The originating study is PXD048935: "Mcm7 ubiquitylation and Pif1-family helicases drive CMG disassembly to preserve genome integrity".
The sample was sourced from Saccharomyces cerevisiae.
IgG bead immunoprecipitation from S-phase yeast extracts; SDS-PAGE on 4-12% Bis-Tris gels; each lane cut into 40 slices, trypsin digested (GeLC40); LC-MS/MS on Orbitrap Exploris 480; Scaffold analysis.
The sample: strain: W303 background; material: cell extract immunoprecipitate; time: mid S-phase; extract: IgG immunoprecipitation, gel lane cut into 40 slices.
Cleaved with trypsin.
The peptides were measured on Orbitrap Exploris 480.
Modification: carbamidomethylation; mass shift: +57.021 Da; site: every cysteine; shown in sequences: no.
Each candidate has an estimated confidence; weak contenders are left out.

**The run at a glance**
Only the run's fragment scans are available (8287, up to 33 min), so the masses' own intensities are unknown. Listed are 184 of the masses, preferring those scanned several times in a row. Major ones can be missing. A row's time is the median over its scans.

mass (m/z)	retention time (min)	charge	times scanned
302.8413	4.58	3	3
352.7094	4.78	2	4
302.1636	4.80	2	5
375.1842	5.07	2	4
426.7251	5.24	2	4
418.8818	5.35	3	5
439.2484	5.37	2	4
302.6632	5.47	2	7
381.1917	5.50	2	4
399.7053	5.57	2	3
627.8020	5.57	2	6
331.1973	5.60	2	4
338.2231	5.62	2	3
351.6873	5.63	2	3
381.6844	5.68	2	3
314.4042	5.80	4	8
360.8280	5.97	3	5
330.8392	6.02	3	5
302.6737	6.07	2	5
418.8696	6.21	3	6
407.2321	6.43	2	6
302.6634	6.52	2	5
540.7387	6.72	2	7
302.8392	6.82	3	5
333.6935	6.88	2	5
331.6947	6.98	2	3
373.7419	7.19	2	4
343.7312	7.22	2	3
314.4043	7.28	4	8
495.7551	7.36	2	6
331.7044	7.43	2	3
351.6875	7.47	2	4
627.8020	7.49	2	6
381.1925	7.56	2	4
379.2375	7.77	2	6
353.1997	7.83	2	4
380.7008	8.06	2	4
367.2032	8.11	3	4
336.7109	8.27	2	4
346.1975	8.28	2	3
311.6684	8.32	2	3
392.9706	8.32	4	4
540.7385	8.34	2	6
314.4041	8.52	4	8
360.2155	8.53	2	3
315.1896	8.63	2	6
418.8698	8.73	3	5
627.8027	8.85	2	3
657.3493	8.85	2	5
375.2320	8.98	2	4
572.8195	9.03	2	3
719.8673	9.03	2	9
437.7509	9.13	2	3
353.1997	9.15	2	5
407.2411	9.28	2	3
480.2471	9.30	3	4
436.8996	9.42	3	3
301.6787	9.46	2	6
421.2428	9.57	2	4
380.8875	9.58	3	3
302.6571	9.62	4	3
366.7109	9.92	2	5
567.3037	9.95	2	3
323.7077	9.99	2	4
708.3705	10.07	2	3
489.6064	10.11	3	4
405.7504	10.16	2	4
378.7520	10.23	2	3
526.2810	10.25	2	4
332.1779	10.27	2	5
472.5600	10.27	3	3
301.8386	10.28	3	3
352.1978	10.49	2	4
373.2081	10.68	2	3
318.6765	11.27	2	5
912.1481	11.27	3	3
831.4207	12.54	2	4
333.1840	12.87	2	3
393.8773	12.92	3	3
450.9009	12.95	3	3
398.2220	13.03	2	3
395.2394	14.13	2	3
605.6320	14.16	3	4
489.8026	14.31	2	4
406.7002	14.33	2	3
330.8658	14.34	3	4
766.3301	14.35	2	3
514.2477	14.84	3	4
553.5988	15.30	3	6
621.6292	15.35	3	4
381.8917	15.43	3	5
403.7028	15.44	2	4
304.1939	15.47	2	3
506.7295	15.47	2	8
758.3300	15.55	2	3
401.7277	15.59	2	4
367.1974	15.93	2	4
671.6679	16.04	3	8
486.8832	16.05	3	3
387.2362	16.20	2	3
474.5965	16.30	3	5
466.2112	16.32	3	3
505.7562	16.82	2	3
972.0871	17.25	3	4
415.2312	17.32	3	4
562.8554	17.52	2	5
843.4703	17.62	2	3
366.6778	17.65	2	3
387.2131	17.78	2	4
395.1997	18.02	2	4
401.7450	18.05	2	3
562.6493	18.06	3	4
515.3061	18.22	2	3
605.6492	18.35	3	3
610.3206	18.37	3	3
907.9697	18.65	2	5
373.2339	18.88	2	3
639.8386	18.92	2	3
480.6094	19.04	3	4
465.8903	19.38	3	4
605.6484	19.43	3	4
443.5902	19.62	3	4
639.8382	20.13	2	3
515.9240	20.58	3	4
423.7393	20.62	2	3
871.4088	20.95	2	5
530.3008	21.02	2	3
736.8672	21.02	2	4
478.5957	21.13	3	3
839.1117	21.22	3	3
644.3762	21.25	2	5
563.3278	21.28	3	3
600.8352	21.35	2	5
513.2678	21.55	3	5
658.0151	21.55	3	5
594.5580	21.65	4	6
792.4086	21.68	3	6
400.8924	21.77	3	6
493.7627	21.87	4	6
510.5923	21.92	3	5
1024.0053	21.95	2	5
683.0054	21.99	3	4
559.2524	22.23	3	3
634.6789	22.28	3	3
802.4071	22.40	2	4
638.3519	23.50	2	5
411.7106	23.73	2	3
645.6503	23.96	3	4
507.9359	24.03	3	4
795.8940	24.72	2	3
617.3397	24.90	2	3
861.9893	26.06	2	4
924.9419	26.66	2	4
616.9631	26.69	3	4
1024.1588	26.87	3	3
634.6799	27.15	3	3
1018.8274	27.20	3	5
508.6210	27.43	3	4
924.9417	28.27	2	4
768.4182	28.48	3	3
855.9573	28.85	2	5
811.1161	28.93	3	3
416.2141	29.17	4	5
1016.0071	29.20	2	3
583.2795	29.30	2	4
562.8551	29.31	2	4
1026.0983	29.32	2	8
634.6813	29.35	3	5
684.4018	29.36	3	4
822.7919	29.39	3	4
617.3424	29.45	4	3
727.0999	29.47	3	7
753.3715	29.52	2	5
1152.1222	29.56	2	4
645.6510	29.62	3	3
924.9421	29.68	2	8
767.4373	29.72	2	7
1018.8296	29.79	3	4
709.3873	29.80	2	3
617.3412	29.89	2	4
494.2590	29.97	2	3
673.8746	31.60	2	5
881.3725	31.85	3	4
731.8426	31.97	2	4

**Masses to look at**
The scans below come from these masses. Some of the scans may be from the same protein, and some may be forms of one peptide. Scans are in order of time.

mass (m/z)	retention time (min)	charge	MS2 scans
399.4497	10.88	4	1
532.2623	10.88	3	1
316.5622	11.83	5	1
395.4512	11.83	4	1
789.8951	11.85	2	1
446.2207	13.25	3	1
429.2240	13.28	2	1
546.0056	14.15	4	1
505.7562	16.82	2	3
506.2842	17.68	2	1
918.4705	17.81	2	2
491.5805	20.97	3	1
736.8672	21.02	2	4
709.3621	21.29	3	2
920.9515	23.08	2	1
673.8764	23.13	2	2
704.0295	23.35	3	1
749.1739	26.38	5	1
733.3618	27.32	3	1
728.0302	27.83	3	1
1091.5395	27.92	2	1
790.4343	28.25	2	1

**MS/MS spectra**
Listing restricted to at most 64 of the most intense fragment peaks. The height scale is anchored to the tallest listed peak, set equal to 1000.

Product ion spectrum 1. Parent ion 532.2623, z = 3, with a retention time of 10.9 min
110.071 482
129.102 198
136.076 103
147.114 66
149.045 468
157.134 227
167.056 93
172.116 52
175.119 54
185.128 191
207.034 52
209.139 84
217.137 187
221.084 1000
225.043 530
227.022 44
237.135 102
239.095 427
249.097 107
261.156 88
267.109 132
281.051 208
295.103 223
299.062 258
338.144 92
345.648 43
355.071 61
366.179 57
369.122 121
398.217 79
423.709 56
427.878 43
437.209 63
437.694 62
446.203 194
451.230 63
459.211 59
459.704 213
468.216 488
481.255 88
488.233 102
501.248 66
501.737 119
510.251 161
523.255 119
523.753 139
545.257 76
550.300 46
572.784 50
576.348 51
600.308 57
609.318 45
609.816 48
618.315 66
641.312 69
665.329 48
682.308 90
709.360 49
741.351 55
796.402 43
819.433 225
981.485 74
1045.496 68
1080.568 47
Candidate: LAEHVTYVHM[Oxidation]HNK (confidence 99%)
Source protein: DNA replication licensing factor MCM7 (MCM7, P38132)
What each peak is: y1 = 147.114, y2 = 261.156, y3 = 398.217, y4 = 545.257, y5 = 682.308, y8 = 1045.496, y8++ = 523.255, y9++ = 572.784, y10++ = 641.312, y10+++ = 427.878, y12++ = 741.351, b2 = 185.128, b4 = 451.230, b5 = 550.300, y1-H2O = 129.102, y4-CH4SO = 481.255, y5-CH4SO = 618.315, y9-CH4SO = 1080.568, y10-CH4SO++ = 609.318, y12-CH4SO++ = 709.360, b7-H2O = 796.402, a2 = 157.134, internal AEH = 338.144, internal EHV = 366.179, internal HVTY = 501.248, immonium H = 110.071, immonium Y = 136.076, y8++ isotope = 523.753, y10-CH4SO++ isotope = 609.816

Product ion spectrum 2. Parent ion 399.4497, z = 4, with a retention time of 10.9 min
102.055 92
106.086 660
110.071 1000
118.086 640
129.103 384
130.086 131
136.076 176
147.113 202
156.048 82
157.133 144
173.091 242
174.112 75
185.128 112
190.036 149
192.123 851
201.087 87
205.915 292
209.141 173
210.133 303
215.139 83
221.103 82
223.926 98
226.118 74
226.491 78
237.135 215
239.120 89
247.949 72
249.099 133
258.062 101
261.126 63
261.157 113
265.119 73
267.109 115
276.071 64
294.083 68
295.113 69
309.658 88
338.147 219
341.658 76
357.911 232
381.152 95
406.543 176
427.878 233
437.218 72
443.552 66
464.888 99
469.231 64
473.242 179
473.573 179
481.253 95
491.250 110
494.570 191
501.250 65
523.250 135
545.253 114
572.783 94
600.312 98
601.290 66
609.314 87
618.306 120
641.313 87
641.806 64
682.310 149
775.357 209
The same neutral mass as scan 1, at another charge and at about the same time. The peaks in common include scan 1's y1, y2, y4, y5, y8++, y9++, y10++ and y10+++.
Candidate: LAEHVTYVHM[Oxidation]HNK (confidence 98%)
Source protein: DNA replication licensing factor MCM7 (MCM7, P38132)
What each peak is: y1 = 147.113, y2 = 261.157, y4 = 545.253, y5 = 682.310, y5++ = 341.658, y8++ = 523.250, y9++ = 572.783, y10++ = 641.313, y10+++ = 427.878, y12+++ = 494.570, b2 = 185.128, b4++ = 226.118, y1-H2O = 129.103, y1-NH3 = 130.086, y4-CH4SO = 481.253, y5-CH4SO++ = 309.658, y8-CH4SO++ = 491.250, y10-CH4SO++ = 609.314, a2 = 157.133, internal AEH = 338.147, internal AEHV = 437.218, internal HVTY = 501.250, immonium E = 102.055, immonium H = 110.071, immonium Y = 136.076

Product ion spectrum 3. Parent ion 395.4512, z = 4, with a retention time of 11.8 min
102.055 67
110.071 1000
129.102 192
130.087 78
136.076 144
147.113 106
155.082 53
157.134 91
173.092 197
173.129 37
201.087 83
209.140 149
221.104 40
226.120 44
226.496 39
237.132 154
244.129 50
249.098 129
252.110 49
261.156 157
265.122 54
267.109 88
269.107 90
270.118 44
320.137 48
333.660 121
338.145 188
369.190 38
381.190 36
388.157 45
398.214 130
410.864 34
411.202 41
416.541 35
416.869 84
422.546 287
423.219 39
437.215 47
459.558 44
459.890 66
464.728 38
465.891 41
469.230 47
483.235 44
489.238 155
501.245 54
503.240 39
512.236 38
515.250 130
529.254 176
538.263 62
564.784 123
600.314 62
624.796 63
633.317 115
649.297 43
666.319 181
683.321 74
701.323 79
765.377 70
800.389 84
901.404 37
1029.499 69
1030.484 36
Relative to scan 1, the neutral mass is about 15.99 Da lighter. The peaks in common include scan 1's y1, y2 and y3. Shifted by that mass, divided by the ion's charge: scan 1's y5 to 666.319, y8 to 1029.499, y8++ to 515.250, y9++ to 564.784, y10++ to 633.317.
Candidate: LAEHVTYVHMHNK (confidence 99%)
Source protein: DNA replication licensing factor MCM7 (MCM7, P38132)
What each peak is: y1 = 147.113, y2 = 261.156, y3 = 398.214, y4 = 529.254, y5 = 666.319, y5++ = 333.660, y6 = 765.377, y7++ = 464.728, y8 = 1029.499, y8++ = 515.250, y9++ = 564.784, y10++ = 633.317, y10+++ = 422.546, y12+++ = 489.238, b4++ = 226.120, y1-H2O = 129.102, y1-NH3 = 130.087, y2-NH3 = 244.129, y3-NH3 = 381.190, y4-NH3 = 512.236, y5-NH3 = 649.297, y10-NH3++ = 624.796, a2 = 157.134, internal AE-CO = 173.092, internal AE = 201.087, internal EH-H2O = 249.098, internal HN = 252.110, internal EH = 267.109, internal HM = 269.107, internal AEH-H2O = 320.137, internal AEH = 338.145, internal AEHV = 437.215, internal HVTY = 501.245, immonium E = 102.055, immonium H = 110.071, immonium Y = 136.076

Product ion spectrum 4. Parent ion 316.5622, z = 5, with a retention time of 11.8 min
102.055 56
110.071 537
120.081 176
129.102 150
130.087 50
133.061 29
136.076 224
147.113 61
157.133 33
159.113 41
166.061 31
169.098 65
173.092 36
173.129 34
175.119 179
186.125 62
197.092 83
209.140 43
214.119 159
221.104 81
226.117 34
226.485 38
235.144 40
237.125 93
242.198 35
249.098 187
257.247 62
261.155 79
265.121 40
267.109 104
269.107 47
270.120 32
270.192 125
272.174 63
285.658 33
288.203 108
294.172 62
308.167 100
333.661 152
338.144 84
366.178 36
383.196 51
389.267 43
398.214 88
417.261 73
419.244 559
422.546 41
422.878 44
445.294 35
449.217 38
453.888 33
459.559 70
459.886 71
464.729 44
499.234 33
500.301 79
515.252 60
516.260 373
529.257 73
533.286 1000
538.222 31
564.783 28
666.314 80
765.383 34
The same neutral mass as scan 3, in a different charge state and at about the same time. The peaks in common include scan 3's y4, y5, y5++, y6, y7++, y8++, y9++ and y10+++.
Candidate: LAEHVTYVHMHNK (confidence 99%)
Source protein: DNA replication licensing factor MCM7 (MCM7, P38132)
What each peak is: y1 = 147.113, y2 = 261.155, y3 = 398.214, y4 = 529.257, y5 = 666.314, y5++ = 333.661, y6 = 765.383, y6++ = 383.196, y7++ = 464.729, y8++ = 515.252, y9++ = 564.783, y10+++ = 422.546, b4++ = 226.117, y1-H2O = 129.102, y1-NH3 = 130.087, a2 = 157.133, internal AEH = 338.144, internal EHV = 366.178, immonium E = 102.055, immonium H = 110.071, immonium Y = 136.076, y10+++ isotope = 422.878

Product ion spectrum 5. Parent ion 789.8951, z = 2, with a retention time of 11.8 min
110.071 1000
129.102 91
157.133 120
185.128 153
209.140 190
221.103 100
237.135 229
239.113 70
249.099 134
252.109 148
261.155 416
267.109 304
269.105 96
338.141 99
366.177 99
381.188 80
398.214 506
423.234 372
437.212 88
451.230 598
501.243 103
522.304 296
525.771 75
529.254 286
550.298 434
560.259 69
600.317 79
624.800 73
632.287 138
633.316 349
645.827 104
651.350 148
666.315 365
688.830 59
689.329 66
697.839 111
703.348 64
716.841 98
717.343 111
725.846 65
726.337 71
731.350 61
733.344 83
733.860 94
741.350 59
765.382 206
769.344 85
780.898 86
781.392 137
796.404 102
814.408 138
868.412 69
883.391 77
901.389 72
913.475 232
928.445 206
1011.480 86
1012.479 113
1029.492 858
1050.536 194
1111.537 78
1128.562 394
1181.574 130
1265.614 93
The same neutral mass as scan 3, at another charge and at about the same time. The peaks in common include that scan's y2, y3, y4, y5, y6, y8 and y10++.
Candidate: LAEHVTYVHMHNK (confidence 99%)
Source protein: DNA replication licensing factor MCM7 (MCM7, P38132)
What each peak is: y2 = 261.155, y3 = 398.214, y4 = 529.254, y5 = 666.315, y6 = 765.382, y7 = 928.445, y8 = 1029.492, y9 = 1128.562, y10 = 1265.614, y10++ = 633.316, y11++ = 697.839, b2 = 185.128, b4 = 451.230, b5 = 550.298, b6 = 651.350, b7 = 814.408, b8 = 913.475, b9 = 1050.536, b9++ = 525.771, b10 = 1181.574, b12++ = 716.841, y1-H2O = 129.102, y3-NH3 = 381.188, y8-H2O = 1011.480, y9-NH3 = 1111.537, y10-NH3++ = 624.800, y11-H2O++ = 688.830, b7-H2O = 796.404, a2 = 157.133, a4 = 423.234, a5 = 522.304, internal HV-CO = 209.140, internal HV = 237.135, internal EH-CO = 239.113, internal EH-H2O = 249.099, internal HN = 252.109, internal EH = 267.109, internal HM = 269.105, internal EHV = 366.177, internal AEHV = 437.212, internal HVTY = 501.243, immonium H = 110.071, y11-H2O++ isotope = 689.329, b12++ isotope = 717.343

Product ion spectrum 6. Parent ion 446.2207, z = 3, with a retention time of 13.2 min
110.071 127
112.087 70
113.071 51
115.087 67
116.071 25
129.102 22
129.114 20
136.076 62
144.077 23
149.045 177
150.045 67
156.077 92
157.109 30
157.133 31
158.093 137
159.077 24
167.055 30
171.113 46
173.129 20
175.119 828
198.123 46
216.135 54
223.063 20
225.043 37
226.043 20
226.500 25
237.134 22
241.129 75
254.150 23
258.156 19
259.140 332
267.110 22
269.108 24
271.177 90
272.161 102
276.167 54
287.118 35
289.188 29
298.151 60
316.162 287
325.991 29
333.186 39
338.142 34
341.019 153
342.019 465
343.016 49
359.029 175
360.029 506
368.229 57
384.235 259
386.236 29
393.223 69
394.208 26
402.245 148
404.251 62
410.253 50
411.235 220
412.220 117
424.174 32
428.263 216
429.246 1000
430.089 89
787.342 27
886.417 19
Candidate: LAEHVTYVHMH (confidence 45%)
Source protein: DNA replication licensing factor MCM7 (MCM7, P38132), if the peptide is right
What each peak is: y1 = 156.077, y2 = 287.118, y3 = 424.174, y6 = 787.342, y7 = 886.417, y2-H2O = 269.108, a2 = 157.133, immonium H = 110.071, immonium Y = 136.076

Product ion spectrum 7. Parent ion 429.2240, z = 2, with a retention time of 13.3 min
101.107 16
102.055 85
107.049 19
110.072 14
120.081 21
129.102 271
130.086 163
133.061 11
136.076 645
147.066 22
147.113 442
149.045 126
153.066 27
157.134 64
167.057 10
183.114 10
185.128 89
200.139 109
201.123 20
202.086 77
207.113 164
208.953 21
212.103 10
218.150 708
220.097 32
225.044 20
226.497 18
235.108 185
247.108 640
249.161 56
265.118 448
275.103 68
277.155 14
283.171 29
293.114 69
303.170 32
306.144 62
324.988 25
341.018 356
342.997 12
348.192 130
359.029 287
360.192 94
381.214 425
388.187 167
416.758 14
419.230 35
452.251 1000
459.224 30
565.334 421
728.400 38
Candidate: EYIAYAK (confidence 99%)
Source protein: DNA replication licensing factor MCM7 (MCM7, P38132)
What each peak is: y1 = 147.113, y2 = 218.150, y3 = 381.214, y4 = 452.251, y5 = 565.334, y5++ = 283.171, y6 = 728.400, b2 = 293.114, y1-H2O = 129.102, y1-NH3 = 130.086, y2-H2O = 200.139, y2-NH3 = 201.123, b2-H2O = 275.103, b3-H2O = 388.187, b4-H2O = 459.224, a1 = 102.055, a2 = 265.118, internal IA-CO = 157.134, internal IA = 185.128, internal AY-CO = 207.113, internal AY = 235.108, internal YI-CO = 249.161, internal YI = 277.155, internal AYA = 306.144, internal YIA = 348.192, internal IAYA = 419.230, immonium K = 101.107, immonium Y = 136.076

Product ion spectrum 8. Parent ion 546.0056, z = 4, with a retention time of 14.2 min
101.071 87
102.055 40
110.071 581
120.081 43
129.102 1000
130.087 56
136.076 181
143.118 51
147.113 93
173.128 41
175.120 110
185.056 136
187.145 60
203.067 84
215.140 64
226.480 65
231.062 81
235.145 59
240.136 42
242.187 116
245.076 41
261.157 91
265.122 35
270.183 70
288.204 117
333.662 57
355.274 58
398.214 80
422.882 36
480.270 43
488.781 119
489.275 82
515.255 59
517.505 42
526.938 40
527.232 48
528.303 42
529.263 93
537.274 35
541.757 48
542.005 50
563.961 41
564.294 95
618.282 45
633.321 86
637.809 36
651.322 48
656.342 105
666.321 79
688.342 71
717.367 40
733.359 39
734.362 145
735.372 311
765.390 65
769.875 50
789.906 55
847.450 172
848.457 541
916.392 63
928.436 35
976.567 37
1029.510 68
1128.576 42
Against scan 3, this peptide measures about 602.22 Da heavier. Recurring here: that scan's y3, y4, y5, y5++, y6, y8, y8++ and y10++. Shifted by that mass, divided by the ion's charge: that scan's b4++ to 527.232 (b9++ here).
Candidate: DDDEKLAEHVTYVHMHNK (confidence 99%)
Source protein: DNA replication licensing factor MCM7 (MCM7, P38132)
What each peak is: y1 = 147.113, y2 = 261.157, y3 = 398.214, y4 = 529.263, y5 = 666.321, y5++ = 333.662, y6 = 765.390, y7 = 928.436, y8 = 1029.510, y8++ = 515.255, y9 = 1128.576, y10++ = 633.321, y12++ = 733.359, y13++ = 789.906, y13+++ = 526.938, b2 = 231.062, b8 = 916.392, b9++ = 527.232, y1-H2O = 129.102, y1-NH3 = 130.087, b11-H2O++ = 618.282, a2 = 203.067, precursor-NH3++++ = 541.757, immonium E = 102.055, immonium H = 110.071, immonium Y = 136.076, precursor-NH3++++ isotope = 542.005

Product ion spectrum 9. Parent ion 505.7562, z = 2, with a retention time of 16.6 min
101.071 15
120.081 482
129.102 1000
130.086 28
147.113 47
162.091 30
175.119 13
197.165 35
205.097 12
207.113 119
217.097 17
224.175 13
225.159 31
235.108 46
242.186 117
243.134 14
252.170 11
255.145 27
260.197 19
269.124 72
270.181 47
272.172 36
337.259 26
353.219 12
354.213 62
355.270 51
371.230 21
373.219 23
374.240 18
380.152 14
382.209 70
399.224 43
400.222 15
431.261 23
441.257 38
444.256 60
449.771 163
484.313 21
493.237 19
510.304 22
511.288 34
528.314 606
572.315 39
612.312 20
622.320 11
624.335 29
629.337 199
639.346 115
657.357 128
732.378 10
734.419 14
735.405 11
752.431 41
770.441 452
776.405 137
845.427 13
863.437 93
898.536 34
Candidate: FSFGQATPR (confidence 99%)
Source protein: DNA replication licensing factor MCM7 (MCM7, P38132)
What each peak is: y1 = 175.119, y2 = 272.172, y3 = 373.219, y4 = 444.256, y5 = 572.315, y6 = 629.337, y7 = 776.405, y8 = 863.437, b2 = 235.108, y2-NH3 = 255.145, y6-NH3 = 612.312, y8-H2O = 845.427, b2-H2O = 217.097, a2 = 207.113, immonium Q = 101.071, immonium F = 120.081

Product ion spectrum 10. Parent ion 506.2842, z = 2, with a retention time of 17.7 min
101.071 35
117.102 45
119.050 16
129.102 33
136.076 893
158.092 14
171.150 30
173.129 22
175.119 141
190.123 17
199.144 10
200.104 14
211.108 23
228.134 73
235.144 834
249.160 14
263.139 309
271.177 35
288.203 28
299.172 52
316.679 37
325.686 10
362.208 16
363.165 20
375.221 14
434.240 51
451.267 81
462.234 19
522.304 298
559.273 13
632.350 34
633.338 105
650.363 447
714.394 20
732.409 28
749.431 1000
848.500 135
Candidate: YVVQAYIR (confidence 99%)
Source protein: DNA replication licensing factor MCM7 (MCM7, P38132)
What each peak is: y1 = 175.119, y2 = 288.203, y3 = 451.267, y4 = 522.304, y5 = 650.363, y5++ = 325.686, y6 = 749.431, y6++ = 375.221, y7 = 848.500, b2 = 263.139, b3 = 362.208, y1-NH3 = 158.092, y2-NH3 = 271.177, y3-NH3 = 434.240, y5-NH3 = 633.338, y6-NH3 = 732.409, a2 = 235.144, internal VV-CO = 171.150, internal VV = 199.144, internal QA = 200.104, internal VQ = 228.134, internal VQA = 299.172, internal QAY = 363.165, internal VQAY = 462.234, immonium Q = 101.071, immonium Y = 136.076

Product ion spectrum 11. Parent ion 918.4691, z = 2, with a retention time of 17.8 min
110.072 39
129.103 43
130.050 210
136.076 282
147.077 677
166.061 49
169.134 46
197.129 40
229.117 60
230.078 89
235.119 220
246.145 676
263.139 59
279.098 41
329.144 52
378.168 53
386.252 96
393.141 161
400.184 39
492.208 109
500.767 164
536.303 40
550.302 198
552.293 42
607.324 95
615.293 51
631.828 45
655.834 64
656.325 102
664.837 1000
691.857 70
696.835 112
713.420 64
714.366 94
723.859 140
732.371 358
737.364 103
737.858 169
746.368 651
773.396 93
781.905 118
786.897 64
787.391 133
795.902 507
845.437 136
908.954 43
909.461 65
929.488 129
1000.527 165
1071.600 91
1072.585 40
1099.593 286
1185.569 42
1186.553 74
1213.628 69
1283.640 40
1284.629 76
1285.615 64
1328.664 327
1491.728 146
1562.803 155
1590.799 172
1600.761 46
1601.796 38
Candidate: TKRPVMSEAVNDYVVQ (confidence 99%)
Source protein: DNA replication licensing factor MCM7 (MCM7, P38132)
What each peak is: y1 = 147.077, y2 = 246.145, b3 = 386.252, b6 = 713.420, b8 = 929.488, b9 = 1000.527, b9++ = 500.767, b10 = 1099.593, b10++ = 550.302, b11 = 1213.628, b11++ = 607.324, b12 = 1328.664, b12++ = 664.837, b13 = 1491.728, b13++ = 746.368, b14 = 1590.799, b14++ = 795.902, b15++ = 845.437, y1-NH3 = 130.050, y2-NH3 = 229.117, b12-H2O++ = 655.834, b12-NH3++ = 656.325, b13-H2O++ = 737.364, b13-NH3++ = 737.858, b14-H2O++ = 786.897, b14-NH3++ = 787.391, a10 = 1071.600, a14 = 1562.803, precursor-H2O++ = 909.461, internal PV-CO = 169.134, internal PV = 197.129, internal ND = 230.078, internal YV = 263.139, internal DY = 279.098, internal VND = 329.144, internal DYV = 378.168, internal NDY = 393.141, internal AVND = 400.184, internal VNDY = 492.208, immonium Y = 136.076

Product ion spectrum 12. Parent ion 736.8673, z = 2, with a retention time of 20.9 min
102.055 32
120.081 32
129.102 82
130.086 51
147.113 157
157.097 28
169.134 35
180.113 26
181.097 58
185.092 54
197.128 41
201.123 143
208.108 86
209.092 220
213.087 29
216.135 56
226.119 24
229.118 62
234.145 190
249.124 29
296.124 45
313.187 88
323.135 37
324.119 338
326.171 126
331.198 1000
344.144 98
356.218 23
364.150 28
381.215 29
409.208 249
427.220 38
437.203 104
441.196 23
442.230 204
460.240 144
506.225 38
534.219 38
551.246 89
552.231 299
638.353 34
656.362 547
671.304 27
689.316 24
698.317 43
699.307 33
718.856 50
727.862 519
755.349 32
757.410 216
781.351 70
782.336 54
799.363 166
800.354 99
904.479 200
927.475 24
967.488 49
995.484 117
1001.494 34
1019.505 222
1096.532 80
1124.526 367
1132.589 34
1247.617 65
Candidate: QPDLDFTPVEPSK (confidence 99%)
Source protein: DNA replication licensing factor MCM7 (MCM7, P38132)
What each peak is: y1 = 147.113, y2 = 234.145, y3 = 331.198, y4 = 460.240, y6 = 656.362, y7 = 757.410, y8 = 904.479, y9 = 1019.505, y10 = 1132.589, y11 = 1247.617, b2 = 226.119, y1-H2O = 129.102, y1-NH3 = 130.086, y2-H2O = 216.135, y3-H2O = 313.187, y4-H2O = 442.230, y6-H2O = 638.353, y9-H2O = 1001.494, b2-H2O = 208.108, b2-NH3 = 209.092, b3-H2O = 323.135, b3-NH3 = 324.119, b4-NH3 = 437.203, b5-H2O = 551.246, b5-NH3 = 552.231, b6-H2O = 698.317, b7-H2O = 799.363, b7-NH3 = 800.354, b9-H2O = 995.484, b10-H2O = 1124.526, precursor-H2O++ = 727.862, internal PS-CO = 157.097, internal PV-CO = 169.134, internal PS = 185.092, internal PV = 197.128, internal DL-CO = 201.123, internal PD = 213.087, internal DL = 229.118, internal FT = 249.124, internal PDL = 326.171, internal DLD = 344.144, internal DFT = 364.150, internal TPVE = 427.220, internal PDLD = 441.196, internal PDLDFT = 689.316, immonium E = 102.055, immonium F = 120.081

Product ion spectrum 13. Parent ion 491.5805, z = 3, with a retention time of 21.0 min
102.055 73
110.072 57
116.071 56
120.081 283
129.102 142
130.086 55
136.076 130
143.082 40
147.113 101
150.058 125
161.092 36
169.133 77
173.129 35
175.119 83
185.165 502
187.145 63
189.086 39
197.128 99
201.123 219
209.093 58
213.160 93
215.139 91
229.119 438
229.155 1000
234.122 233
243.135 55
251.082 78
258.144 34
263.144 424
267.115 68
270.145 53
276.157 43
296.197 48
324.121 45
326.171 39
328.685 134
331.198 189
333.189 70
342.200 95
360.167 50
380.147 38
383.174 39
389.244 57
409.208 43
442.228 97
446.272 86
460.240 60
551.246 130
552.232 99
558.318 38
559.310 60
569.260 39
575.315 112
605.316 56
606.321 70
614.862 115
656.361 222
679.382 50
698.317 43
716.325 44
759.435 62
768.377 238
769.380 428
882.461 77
Same neutral mass as scan 12, in a different charge state and at about the same time. Shared peaks include scan 12's y1, y3, y4 and y6.
Candidate: QPDLDFTPVEPSK (confidence 99%)
Source protein: DNA replication licensing factor MCM7 (MCM7, P38132)
What each peak is: y1 = 147.113, y3 = 331.198, y4 = 460.240, y5 = 559.310, y6 = 656.361, y6++ = 328.685, b5 = 569.260, b6 = 716.325, y1-H2O = 129.102, y1-NH3 = 130.086, y4-H2O = 442.228, b2-NH3 = 209.093, b3-NH3 = 324.121, b5-H2O = 551.246, b5-NH3 = 552.232, b6-H2O = 698.317, internal PDL = 326.171, immonium E = 102.055, immonium F = 120.081

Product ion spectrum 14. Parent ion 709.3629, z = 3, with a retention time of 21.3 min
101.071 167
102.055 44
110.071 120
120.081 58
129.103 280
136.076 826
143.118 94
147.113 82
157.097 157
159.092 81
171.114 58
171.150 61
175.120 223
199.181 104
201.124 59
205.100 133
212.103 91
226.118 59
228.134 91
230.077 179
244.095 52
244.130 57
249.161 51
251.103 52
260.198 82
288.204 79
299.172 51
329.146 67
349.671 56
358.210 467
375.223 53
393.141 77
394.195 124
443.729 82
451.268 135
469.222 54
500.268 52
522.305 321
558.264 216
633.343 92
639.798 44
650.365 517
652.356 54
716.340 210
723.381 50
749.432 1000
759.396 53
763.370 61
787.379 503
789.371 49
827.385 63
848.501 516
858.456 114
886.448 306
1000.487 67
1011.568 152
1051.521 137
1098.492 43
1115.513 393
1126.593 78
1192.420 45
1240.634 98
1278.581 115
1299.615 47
Relative to scan 10, this peptide measures about 1114.51 Da heavier. Recurring here: scan 10's y1, y2, y3, y4, y5, y6, y6++ and y7.
Candidate: RPVM[Oxidation]SEAVNDYVVQAYIR (confidence 99%)
Source protein: DNA replication licensing factor MCM7 (MCM7, P38132)
What each peak is: y1 = 175.120, y2 = 288.204, y3 = 451.268, y4 = 522.305, y5 = 650.365, y6 = 749.432, y6++ = 375.223, y7 = 848.501, y8 = 1011.568, y9 = 1126.593, y10 = 1240.634, b4 = 500.268, b6 = 716.340, b7 = 787.379, b7++ = 394.195, b8 = 886.448, b8++ = 443.729, b9 = 1000.487, b10 = 1115.513, b10++ = 558.264, b11 = 1278.581, b11++ = 639.798, y5-NH3 = 633.343, b6-H2O++ = 349.671, b7-CH4SO = 723.381, b10-CH4SO = 1051.521, b10-NH3 = 1098.492, a8 = 858.456, internal AV-CO = 143.118, internal AV = 171.114, internal VQ = 228.134, internal ND = 230.077, internal VQA = 299.172, internal VND = 329.146, internal NDY = 393.141, immonium Q = 101.071, immonium E = 102.055, immonium Y = 136.076

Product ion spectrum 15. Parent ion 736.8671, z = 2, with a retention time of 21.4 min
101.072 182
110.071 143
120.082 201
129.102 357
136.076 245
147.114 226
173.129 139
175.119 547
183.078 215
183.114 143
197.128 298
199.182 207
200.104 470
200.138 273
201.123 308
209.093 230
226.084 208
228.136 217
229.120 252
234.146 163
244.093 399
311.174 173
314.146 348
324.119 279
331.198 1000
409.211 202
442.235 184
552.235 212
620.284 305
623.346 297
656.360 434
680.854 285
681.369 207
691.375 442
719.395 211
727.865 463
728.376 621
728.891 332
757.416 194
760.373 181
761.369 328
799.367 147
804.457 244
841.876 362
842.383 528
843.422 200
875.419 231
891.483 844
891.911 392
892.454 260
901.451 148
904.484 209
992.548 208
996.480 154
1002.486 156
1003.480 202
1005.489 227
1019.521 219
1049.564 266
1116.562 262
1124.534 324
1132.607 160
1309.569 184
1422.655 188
The same neutral mass as scan 13, at another charge and at about the same time. Recurring here: scan 13's y1, y3 and y6.
Candidate: QPDLDFTPVEPSK (confidence 95%)
Source protein: DNA replication licensing factor MCM7 (MCM7, P38132)
What each peak is: y1 = 147.114, y2 = 234.146, y3 = 331.198, y6 = 656.360, y7 = 757.416, y8 = 904.484, y9 = 1019.521, y10 = 1132.607, y1-H2O = 129.102, y4-H2O = 442.235, y9-NH3 = 1002.486, b2-NH3 = 209.093, b3-NH3 = 324.119, b5-NH3 = 552.235, b7-H2O = 799.367, b9-NH3 = 996.480, b10-H2O = 1124.534, b12-NH3 = 1309.569, a1 = 101.072, precursor-H2O++ = 727.865, immonium F = 120.082

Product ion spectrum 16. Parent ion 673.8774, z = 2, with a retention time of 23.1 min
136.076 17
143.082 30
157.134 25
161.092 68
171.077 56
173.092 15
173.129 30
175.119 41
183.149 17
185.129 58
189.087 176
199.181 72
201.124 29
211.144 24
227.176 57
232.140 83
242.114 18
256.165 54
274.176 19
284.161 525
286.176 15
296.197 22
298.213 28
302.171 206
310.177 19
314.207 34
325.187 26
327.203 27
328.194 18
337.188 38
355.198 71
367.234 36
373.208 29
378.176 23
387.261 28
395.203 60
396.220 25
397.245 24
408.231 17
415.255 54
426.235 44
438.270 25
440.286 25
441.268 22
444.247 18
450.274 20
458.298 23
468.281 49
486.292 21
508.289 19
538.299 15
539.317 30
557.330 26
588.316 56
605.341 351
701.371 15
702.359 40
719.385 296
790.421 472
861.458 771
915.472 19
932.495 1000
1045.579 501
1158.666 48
Candidate: TSILAAANPLYGR (confidence 99%)
Source protein: DNA replication licensing factor MCM7 (MCM7, P38132)
What each peak is: y1 = 175.119, y2 = 232.140, y3 = 395.203, y4 = 508.289, y5 = 605.341, y6 = 719.385, y7 = 790.421, y8 = 861.458, y9 = 932.495, y10 = 1045.579, y11 = 1158.666, b2 = 189.087, b3 = 302.171, b4 = 415.255, b5 = 486.292, b6 = 557.330, y3-NH3 = 378.176, y5-NH3 = 588.316, y6-NH3 = 702.359, y9-NH3 = 915.472, b2-H2O = 171.077, b3-H2O = 284.161, b4-H2O = 397.245, b5-H2O = 468.281, b6-H2O = 539.317, a2 = 161.092, a3 = 274.176, a4 = 387.261, a5 = 458.298, internal AA = 143.082, internal LA-CO = 157.134, internal SI-CO = 173.129, internal PL-CO = 183.149, internal LA = 185.129, internal IL-CO = 199.181, internal SI = 201.124, internal PL = 211.144, internal IL = 227.176, internal LAA = 256.165, internal SIL-H2O = 296.197, internal ILA = 298.213, internal SIL = 314.207, internal NPL = 325.187, internal LAAA = 327.203, immonium Y = 136.076

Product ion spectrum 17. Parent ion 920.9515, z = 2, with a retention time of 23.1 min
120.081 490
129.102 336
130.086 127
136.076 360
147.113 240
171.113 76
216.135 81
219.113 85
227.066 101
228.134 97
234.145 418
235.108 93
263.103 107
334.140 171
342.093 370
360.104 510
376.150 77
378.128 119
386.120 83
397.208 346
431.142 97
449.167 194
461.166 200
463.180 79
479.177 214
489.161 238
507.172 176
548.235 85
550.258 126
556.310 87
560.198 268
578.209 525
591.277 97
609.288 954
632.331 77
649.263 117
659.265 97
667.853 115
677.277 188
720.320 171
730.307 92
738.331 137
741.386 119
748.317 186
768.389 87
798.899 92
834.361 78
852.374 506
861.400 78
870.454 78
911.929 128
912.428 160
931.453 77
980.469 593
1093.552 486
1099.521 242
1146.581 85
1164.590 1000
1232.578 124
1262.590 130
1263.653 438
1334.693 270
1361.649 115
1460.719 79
Candidate: RPVMSEAVNDYVVQAY (confidence 35%)
Source protein: DNA replication licensing factor MCM7 (MCM7, P38132), if the peptide is right
What each peak is: b8 = 870.454, b10 = 1099.521, b10++ = 550.258, b11 = 1262.590, b12 = 1361.649, b13 = 1460.719, y2-H2O = 235.108, precursor-H2O++ = 911.929, precursor-NH3++ = 912.428, immonium Y = 136.076

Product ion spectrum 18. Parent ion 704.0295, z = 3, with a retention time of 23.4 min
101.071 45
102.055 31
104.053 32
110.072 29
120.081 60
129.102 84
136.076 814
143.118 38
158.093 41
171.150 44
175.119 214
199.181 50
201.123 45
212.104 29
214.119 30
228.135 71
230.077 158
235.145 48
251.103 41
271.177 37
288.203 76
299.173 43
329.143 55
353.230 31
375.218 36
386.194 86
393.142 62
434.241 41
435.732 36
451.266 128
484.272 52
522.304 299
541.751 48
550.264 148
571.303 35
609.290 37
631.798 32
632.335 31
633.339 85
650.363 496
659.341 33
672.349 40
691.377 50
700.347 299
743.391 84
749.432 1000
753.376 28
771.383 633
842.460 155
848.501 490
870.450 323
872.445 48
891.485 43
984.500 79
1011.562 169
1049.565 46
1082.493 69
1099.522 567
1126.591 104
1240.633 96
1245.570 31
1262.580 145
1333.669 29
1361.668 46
Against scan 14, this peptide measures about 16.00 Da lighter. Recurring here: scan 14's y4, y5, y6, y6++, y7, y8, y9 and y10. Moved by the same mass, divided by the ion's charge: that scan's b4 to 484.272, b6 to 700.347, b7 to 771.383, b7++ to 386.194, b8 to 870.450.
Candidate: RPVMSEAVNDYVVQAYIR (confidence 99%)
Source protein: DNA replication licensing factor MCM7 (MCM7, P38132)
What each peak is: y1 = 175.119, y2 = 288.203, y3 = 451.266, y4 = 522.304, y5 = 650.363, y6 = 749.432, y6++ = 375.218, y7 = 848.501, y8 = 1011.562, y9 = 1126.591, y10 = 1240.633, b3 = 353.230, b4 = 484.272, b5 = 571.303, b6 = 700.347, b7 = 771.383, b7++ = 386.194, b8 = 870.450, b8++ = 435.732, b9 = 984.500, b10 = 1099.522, b10++ = 550.264, b11 = 1262.580, b11++ = 631.798, y1-NH3 = 158.093, y2-NH3 = 271.177, y3-NH3 = 434.241, y5-NH3 = 633.339, b7-H2O = 753.376, b10-NH3 = 1082.493, b10-NH3++ = 541.751, b11-NH3 = 1245.570, a6 = 672.349, a7 = 743.391, a8 = 842.460, internal VN = 214.119, internal VQ = 228.135, internal ND = 230.077, internal VQA = 299.173, internal NDY = 393.142, immonium Q = 101.071, immonium E = 102.055, immonium M = 104.053, immonium Y = 136.076

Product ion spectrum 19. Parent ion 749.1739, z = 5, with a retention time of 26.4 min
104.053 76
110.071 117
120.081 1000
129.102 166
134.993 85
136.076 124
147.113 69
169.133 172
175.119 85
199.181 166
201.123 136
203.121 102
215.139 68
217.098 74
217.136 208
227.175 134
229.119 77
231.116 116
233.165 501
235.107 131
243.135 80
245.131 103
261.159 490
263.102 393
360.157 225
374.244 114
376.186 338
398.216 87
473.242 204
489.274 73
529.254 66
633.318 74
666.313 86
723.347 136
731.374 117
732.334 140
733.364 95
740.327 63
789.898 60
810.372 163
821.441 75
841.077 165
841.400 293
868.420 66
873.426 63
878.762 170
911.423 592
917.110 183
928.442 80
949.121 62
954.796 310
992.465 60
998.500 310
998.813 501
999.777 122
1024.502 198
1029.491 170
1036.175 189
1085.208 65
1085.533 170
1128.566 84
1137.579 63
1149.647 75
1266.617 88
Compared with scan 8, the neutral mass is about 1560.84 Da heavier. Shared peaks include that scan's y4, y5, y7, y8, y9, y10++, y12++ and y13++.
Candidate: FDILFLMLDIPSRDDDEKLAEHVTYVHMHNK (confidence 99%)
Source protein: DNA replication licensing factor MCM7 (MCM7, P38132)
What each peak is: y1 = 147.113, y2 = 261.159, y3 = 398.216, y4 = 529.254, y5 = 666.313, y7 = 928.442, y8 = 1029.491, y9 = 1128.566, y10++ = 633.318, y12++ = 733.364, y13++ = 789.898, y21+++ = 841.077, y22+++ = 878.762, y23+++ = 917.110, y24+++ = 954.796, y26+++ = 1036.175, y27+++ = 1085.208, b2 = 263.102, b3 = 376.186, b4 = 489.274, y1-H2O = 129.102, y7-NH3 = 911.423, y17-H2O++ = 1024.502, a2 = 235.107, internal IL-CO = 199.181, internal VT = 201.123, internal LM-CO = 217.136, internal IL = 227.175, internal DI = 229.119, internal LM = 245.131, internal MLD = 360.157, internal ILF = 374.244, internal LMLD = 473.242, immonium M = 104.053, immonium H = 110.071, immonium F = 120.081, immonium Y = 136.076, y27+++ isotope = 1085.533

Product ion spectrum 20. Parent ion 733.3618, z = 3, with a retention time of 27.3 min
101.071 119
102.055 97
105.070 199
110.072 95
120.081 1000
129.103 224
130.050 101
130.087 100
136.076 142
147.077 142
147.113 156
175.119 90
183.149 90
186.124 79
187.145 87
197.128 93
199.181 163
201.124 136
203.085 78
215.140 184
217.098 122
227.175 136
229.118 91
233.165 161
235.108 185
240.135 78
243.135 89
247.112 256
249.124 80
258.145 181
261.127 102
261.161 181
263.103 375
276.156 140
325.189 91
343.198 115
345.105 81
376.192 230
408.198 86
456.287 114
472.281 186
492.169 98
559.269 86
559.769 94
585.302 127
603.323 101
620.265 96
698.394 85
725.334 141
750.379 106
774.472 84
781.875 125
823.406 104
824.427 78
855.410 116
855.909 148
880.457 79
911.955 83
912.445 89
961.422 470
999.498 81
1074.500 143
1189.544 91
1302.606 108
Relative to scan 19, the neutral mass is about 1543.77 Da lighter. Shared peaks include scan 19's b2, b3 and y1.
Candidate: FDILFLM[Oxidation]LDIPSRDDDEK (confidence 99%)
Source protein: DNA replication licensing factor MCM7 (MCM7, P38132)
What each peak is: y1 = 147.113, y2 = 276.156, y8 = 961.422, y9 = 1074.500, y10 = 1189.544, y11 = 1302.606, y12++ = 725.334, y13++ = 781.875, y14++ = 855.410, y15++ = 911.955, b2 = 263.103, b3 = 376.192, y1-H2O = 129.103, y1-NH3 = 130.087, y2-H2O = 258.145, y14-CH4SO++ = 823.406, a2 = 235.108, internal FLM[Oxidation] = 408.198, immonium E = 102.055, immonium F = 120.081, y14++ isotope = 855.909

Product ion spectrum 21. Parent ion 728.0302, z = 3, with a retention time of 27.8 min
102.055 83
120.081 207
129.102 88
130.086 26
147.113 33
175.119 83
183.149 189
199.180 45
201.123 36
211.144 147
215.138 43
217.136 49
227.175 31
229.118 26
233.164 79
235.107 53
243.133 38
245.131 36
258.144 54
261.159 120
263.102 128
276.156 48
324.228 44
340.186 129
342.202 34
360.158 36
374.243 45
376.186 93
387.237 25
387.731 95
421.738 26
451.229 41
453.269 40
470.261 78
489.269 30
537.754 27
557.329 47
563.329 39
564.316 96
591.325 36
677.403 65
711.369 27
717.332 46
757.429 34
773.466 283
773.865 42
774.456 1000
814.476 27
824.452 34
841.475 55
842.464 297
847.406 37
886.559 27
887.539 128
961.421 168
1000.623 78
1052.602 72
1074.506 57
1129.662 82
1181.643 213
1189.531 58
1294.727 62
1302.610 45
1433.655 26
Against scan 20, this peptide measures about 15.99 Da lighter. Recurring here: scan 20's b2, b3, y1, y2, y8, y9, y10 and y11. Moved by the same mass, divided by the ion's charge: that scan's y12++ to 717.332, y14++ to 847.406.
Candidate: FDILFLMLDIPSRDDDEK (confidence 99%)
Source protein: DNA replication licensing factor MCM7 (MCM7, P38132)
What each peak is: y1 = 147.113, y2 = 276.156, y8 = 961.421, y9 = 1074.506, y9++ = 537.754, y10 = 1189.531, y11 = 1302.610, y12 = 1433.655, y12++ = 717.332, y14++ = 847.406, b2 = 263.102, b3 = 376.186, b4 = 489.269, y1-H2O = 129.102, y1-NH3 = 130.086, y2-H2O = 258.144, a2 = 235.107, internal DIL = 342.202, internal MLD = 360.158, internal ILF = 374.243, immonium E = 102.055, immonium F = 120.081
Probably co-isolated: KTDLVGNLPIEILPIIFQR (3+), giving y1 = 175.119, b5 = 557.329, y4 = 563.329, y6 = 773.466, b8 = 841.475

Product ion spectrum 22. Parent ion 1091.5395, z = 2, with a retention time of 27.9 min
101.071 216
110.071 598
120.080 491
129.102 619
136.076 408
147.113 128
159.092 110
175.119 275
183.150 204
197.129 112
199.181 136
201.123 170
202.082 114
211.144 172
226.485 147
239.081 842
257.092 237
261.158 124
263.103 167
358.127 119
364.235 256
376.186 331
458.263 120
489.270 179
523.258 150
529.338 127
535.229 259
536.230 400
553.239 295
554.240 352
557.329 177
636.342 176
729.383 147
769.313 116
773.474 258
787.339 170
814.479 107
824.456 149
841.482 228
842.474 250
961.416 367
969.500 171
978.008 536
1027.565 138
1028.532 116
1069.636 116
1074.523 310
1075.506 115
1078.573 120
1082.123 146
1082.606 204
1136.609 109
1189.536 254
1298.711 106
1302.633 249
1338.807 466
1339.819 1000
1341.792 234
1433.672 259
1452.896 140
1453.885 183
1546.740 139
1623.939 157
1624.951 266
The same neutral mass as scan 21, at another charge and at about the same time. The peaks in common include scan 21's b3, b4, y1, y8, y9, y10, y11 and y12.
Candidate: FDILFLMLDIPSRDDDEK (confidence 99%)
Source protein: DNA replication licensing factor MCM7 (MCM7, P38132)
What each peak is: y1 = 147.113, y8 = 961.416, y9 = 1074.523, y10 = 1189.536, y11 = 1302.633, y12 = 1433.672, y13 = 1546.740, b2 = 263.103, b3 = 376.186, b4 = 489.270, b5 = 636.342, y1-H2O = 129.102, immonium F = 120.080
Probably co-isolated: KTDLVGNLPIEILPIIFQR (2+), giving y1 = 175.119, b4 = 458.263, b5 = 557.329, y6 = 773.474, b8 = 841.482

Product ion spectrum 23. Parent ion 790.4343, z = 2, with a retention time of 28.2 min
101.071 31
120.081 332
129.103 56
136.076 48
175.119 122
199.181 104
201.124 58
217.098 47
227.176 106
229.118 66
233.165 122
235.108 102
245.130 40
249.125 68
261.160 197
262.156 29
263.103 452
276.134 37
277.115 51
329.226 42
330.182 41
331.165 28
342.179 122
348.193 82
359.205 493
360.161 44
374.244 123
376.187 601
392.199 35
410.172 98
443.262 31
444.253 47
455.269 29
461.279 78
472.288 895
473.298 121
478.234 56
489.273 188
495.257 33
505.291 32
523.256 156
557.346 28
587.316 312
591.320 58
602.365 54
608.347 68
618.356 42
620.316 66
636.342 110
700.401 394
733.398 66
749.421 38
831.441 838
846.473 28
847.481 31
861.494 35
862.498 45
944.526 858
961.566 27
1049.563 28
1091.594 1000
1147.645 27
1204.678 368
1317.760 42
Against scan 22, the neutral mass is about 602.21 Da lighter. The peaks in common include that scan's b2, b3, b4 and b5. Moved by the same mass: scan 22's y8 to 359.205 (y3 here), y10 to 587.316 (y5 here), y13 to 944.526 (y8 here).
Candidate: FDILFLMLDIPSR (confidence 99%)
Source protein: DNA replication licensing factor MCM7 (MCM7, P38132)
What each peak is: y1 = 175.119, y3 = 359.205, y4 = 472.288, y5 = 587.316, y6 = 700.401, y7 = 831.441, y8 = 944.526, y9 = 1091.594, y10 = 1204.678, y11 = 1317.760, b2 = 263.103, b3 = 376.187, b4 = 489.273, b5 = 636.342, b6 = 749.421, y3-NH3 = 342.179, a2 = 235.108, a3 = 348.193, a4 = 461.279, a5 = 608.347, internal IL-CO = 199.181, internal DI-CO = 201.124, internal IL = 227.176, internal DI = 229.118, internal LF-CO = 233.165, internal LM = 245.130, internal LF = 261.160, internal MLD = 360.161, internal ILF = 374.244, internal FLM = 392.199, immonium F = 120.081

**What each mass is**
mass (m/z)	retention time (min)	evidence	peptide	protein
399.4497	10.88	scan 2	LAEHVTYVHM[Oxidation]HNK	MCM7
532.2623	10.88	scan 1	LAEHVTYVHM[Oxidation]HNK	MCM7
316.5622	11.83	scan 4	LAEHVTYVHMHNK	MCM7
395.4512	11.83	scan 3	LAEHVTYVHMHNK	MCM7
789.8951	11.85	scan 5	LAEHVTYVHMHNK	MCM7
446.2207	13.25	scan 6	LAEHVTYVHMH (only a guess)	MCM7, if the peptide is right
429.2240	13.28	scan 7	EYIAYAK	MCM7
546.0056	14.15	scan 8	DDDEKLAEHVTYVHMHNK	MCM7
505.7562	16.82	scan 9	FSFGQATPR	MCM7
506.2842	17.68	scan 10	YVVQAYIR	MCM7
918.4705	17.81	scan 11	TKRPVMSEAVNDYVVQ	MCM7
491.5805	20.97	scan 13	QPDLDFTPVEPSK	MCM7
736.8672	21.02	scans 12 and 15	QPDLDFTPVEPSK	MCM7
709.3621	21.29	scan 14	RPVM[Oxidation]SEAVNDYVVQAYIR	MCM7
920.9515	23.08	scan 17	RPVMSEAVNDYVVQAY (only a guess)	MCM7, if the peptide is right
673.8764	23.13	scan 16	TSILAAANPLYGR	MCM7
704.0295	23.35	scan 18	RPVMSEAVNDYVVQAYIR	MCM7
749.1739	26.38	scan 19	FDILFLMLDIPSRDDDEKLAEHVTYVHMHNK	MCM7
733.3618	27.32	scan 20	FDILFLM[Oxidation]LDIPSRDDDEK	MCM7
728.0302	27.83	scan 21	FDILFLMLDIPSRDDDEK	MCM7
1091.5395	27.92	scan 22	FDILFLMLDIPSRDDDEK	MCM7
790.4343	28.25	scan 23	FDILFLMLDIPSR	MCM7

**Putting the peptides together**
- Scans 1, 2, 3, 4, 5, 7, 8, 9, 10, 11, 12, 13, 14, 15, 16, 18, 19, 20, 21, 22 and 23: 12 peptides of DNA replication licensing factor MCM7 (MCM7, P38132). These scans cover residues 561-573, 594-637, 640-666 and 679-687 of its 845 residues. Scans 6 and 17 may belong here too.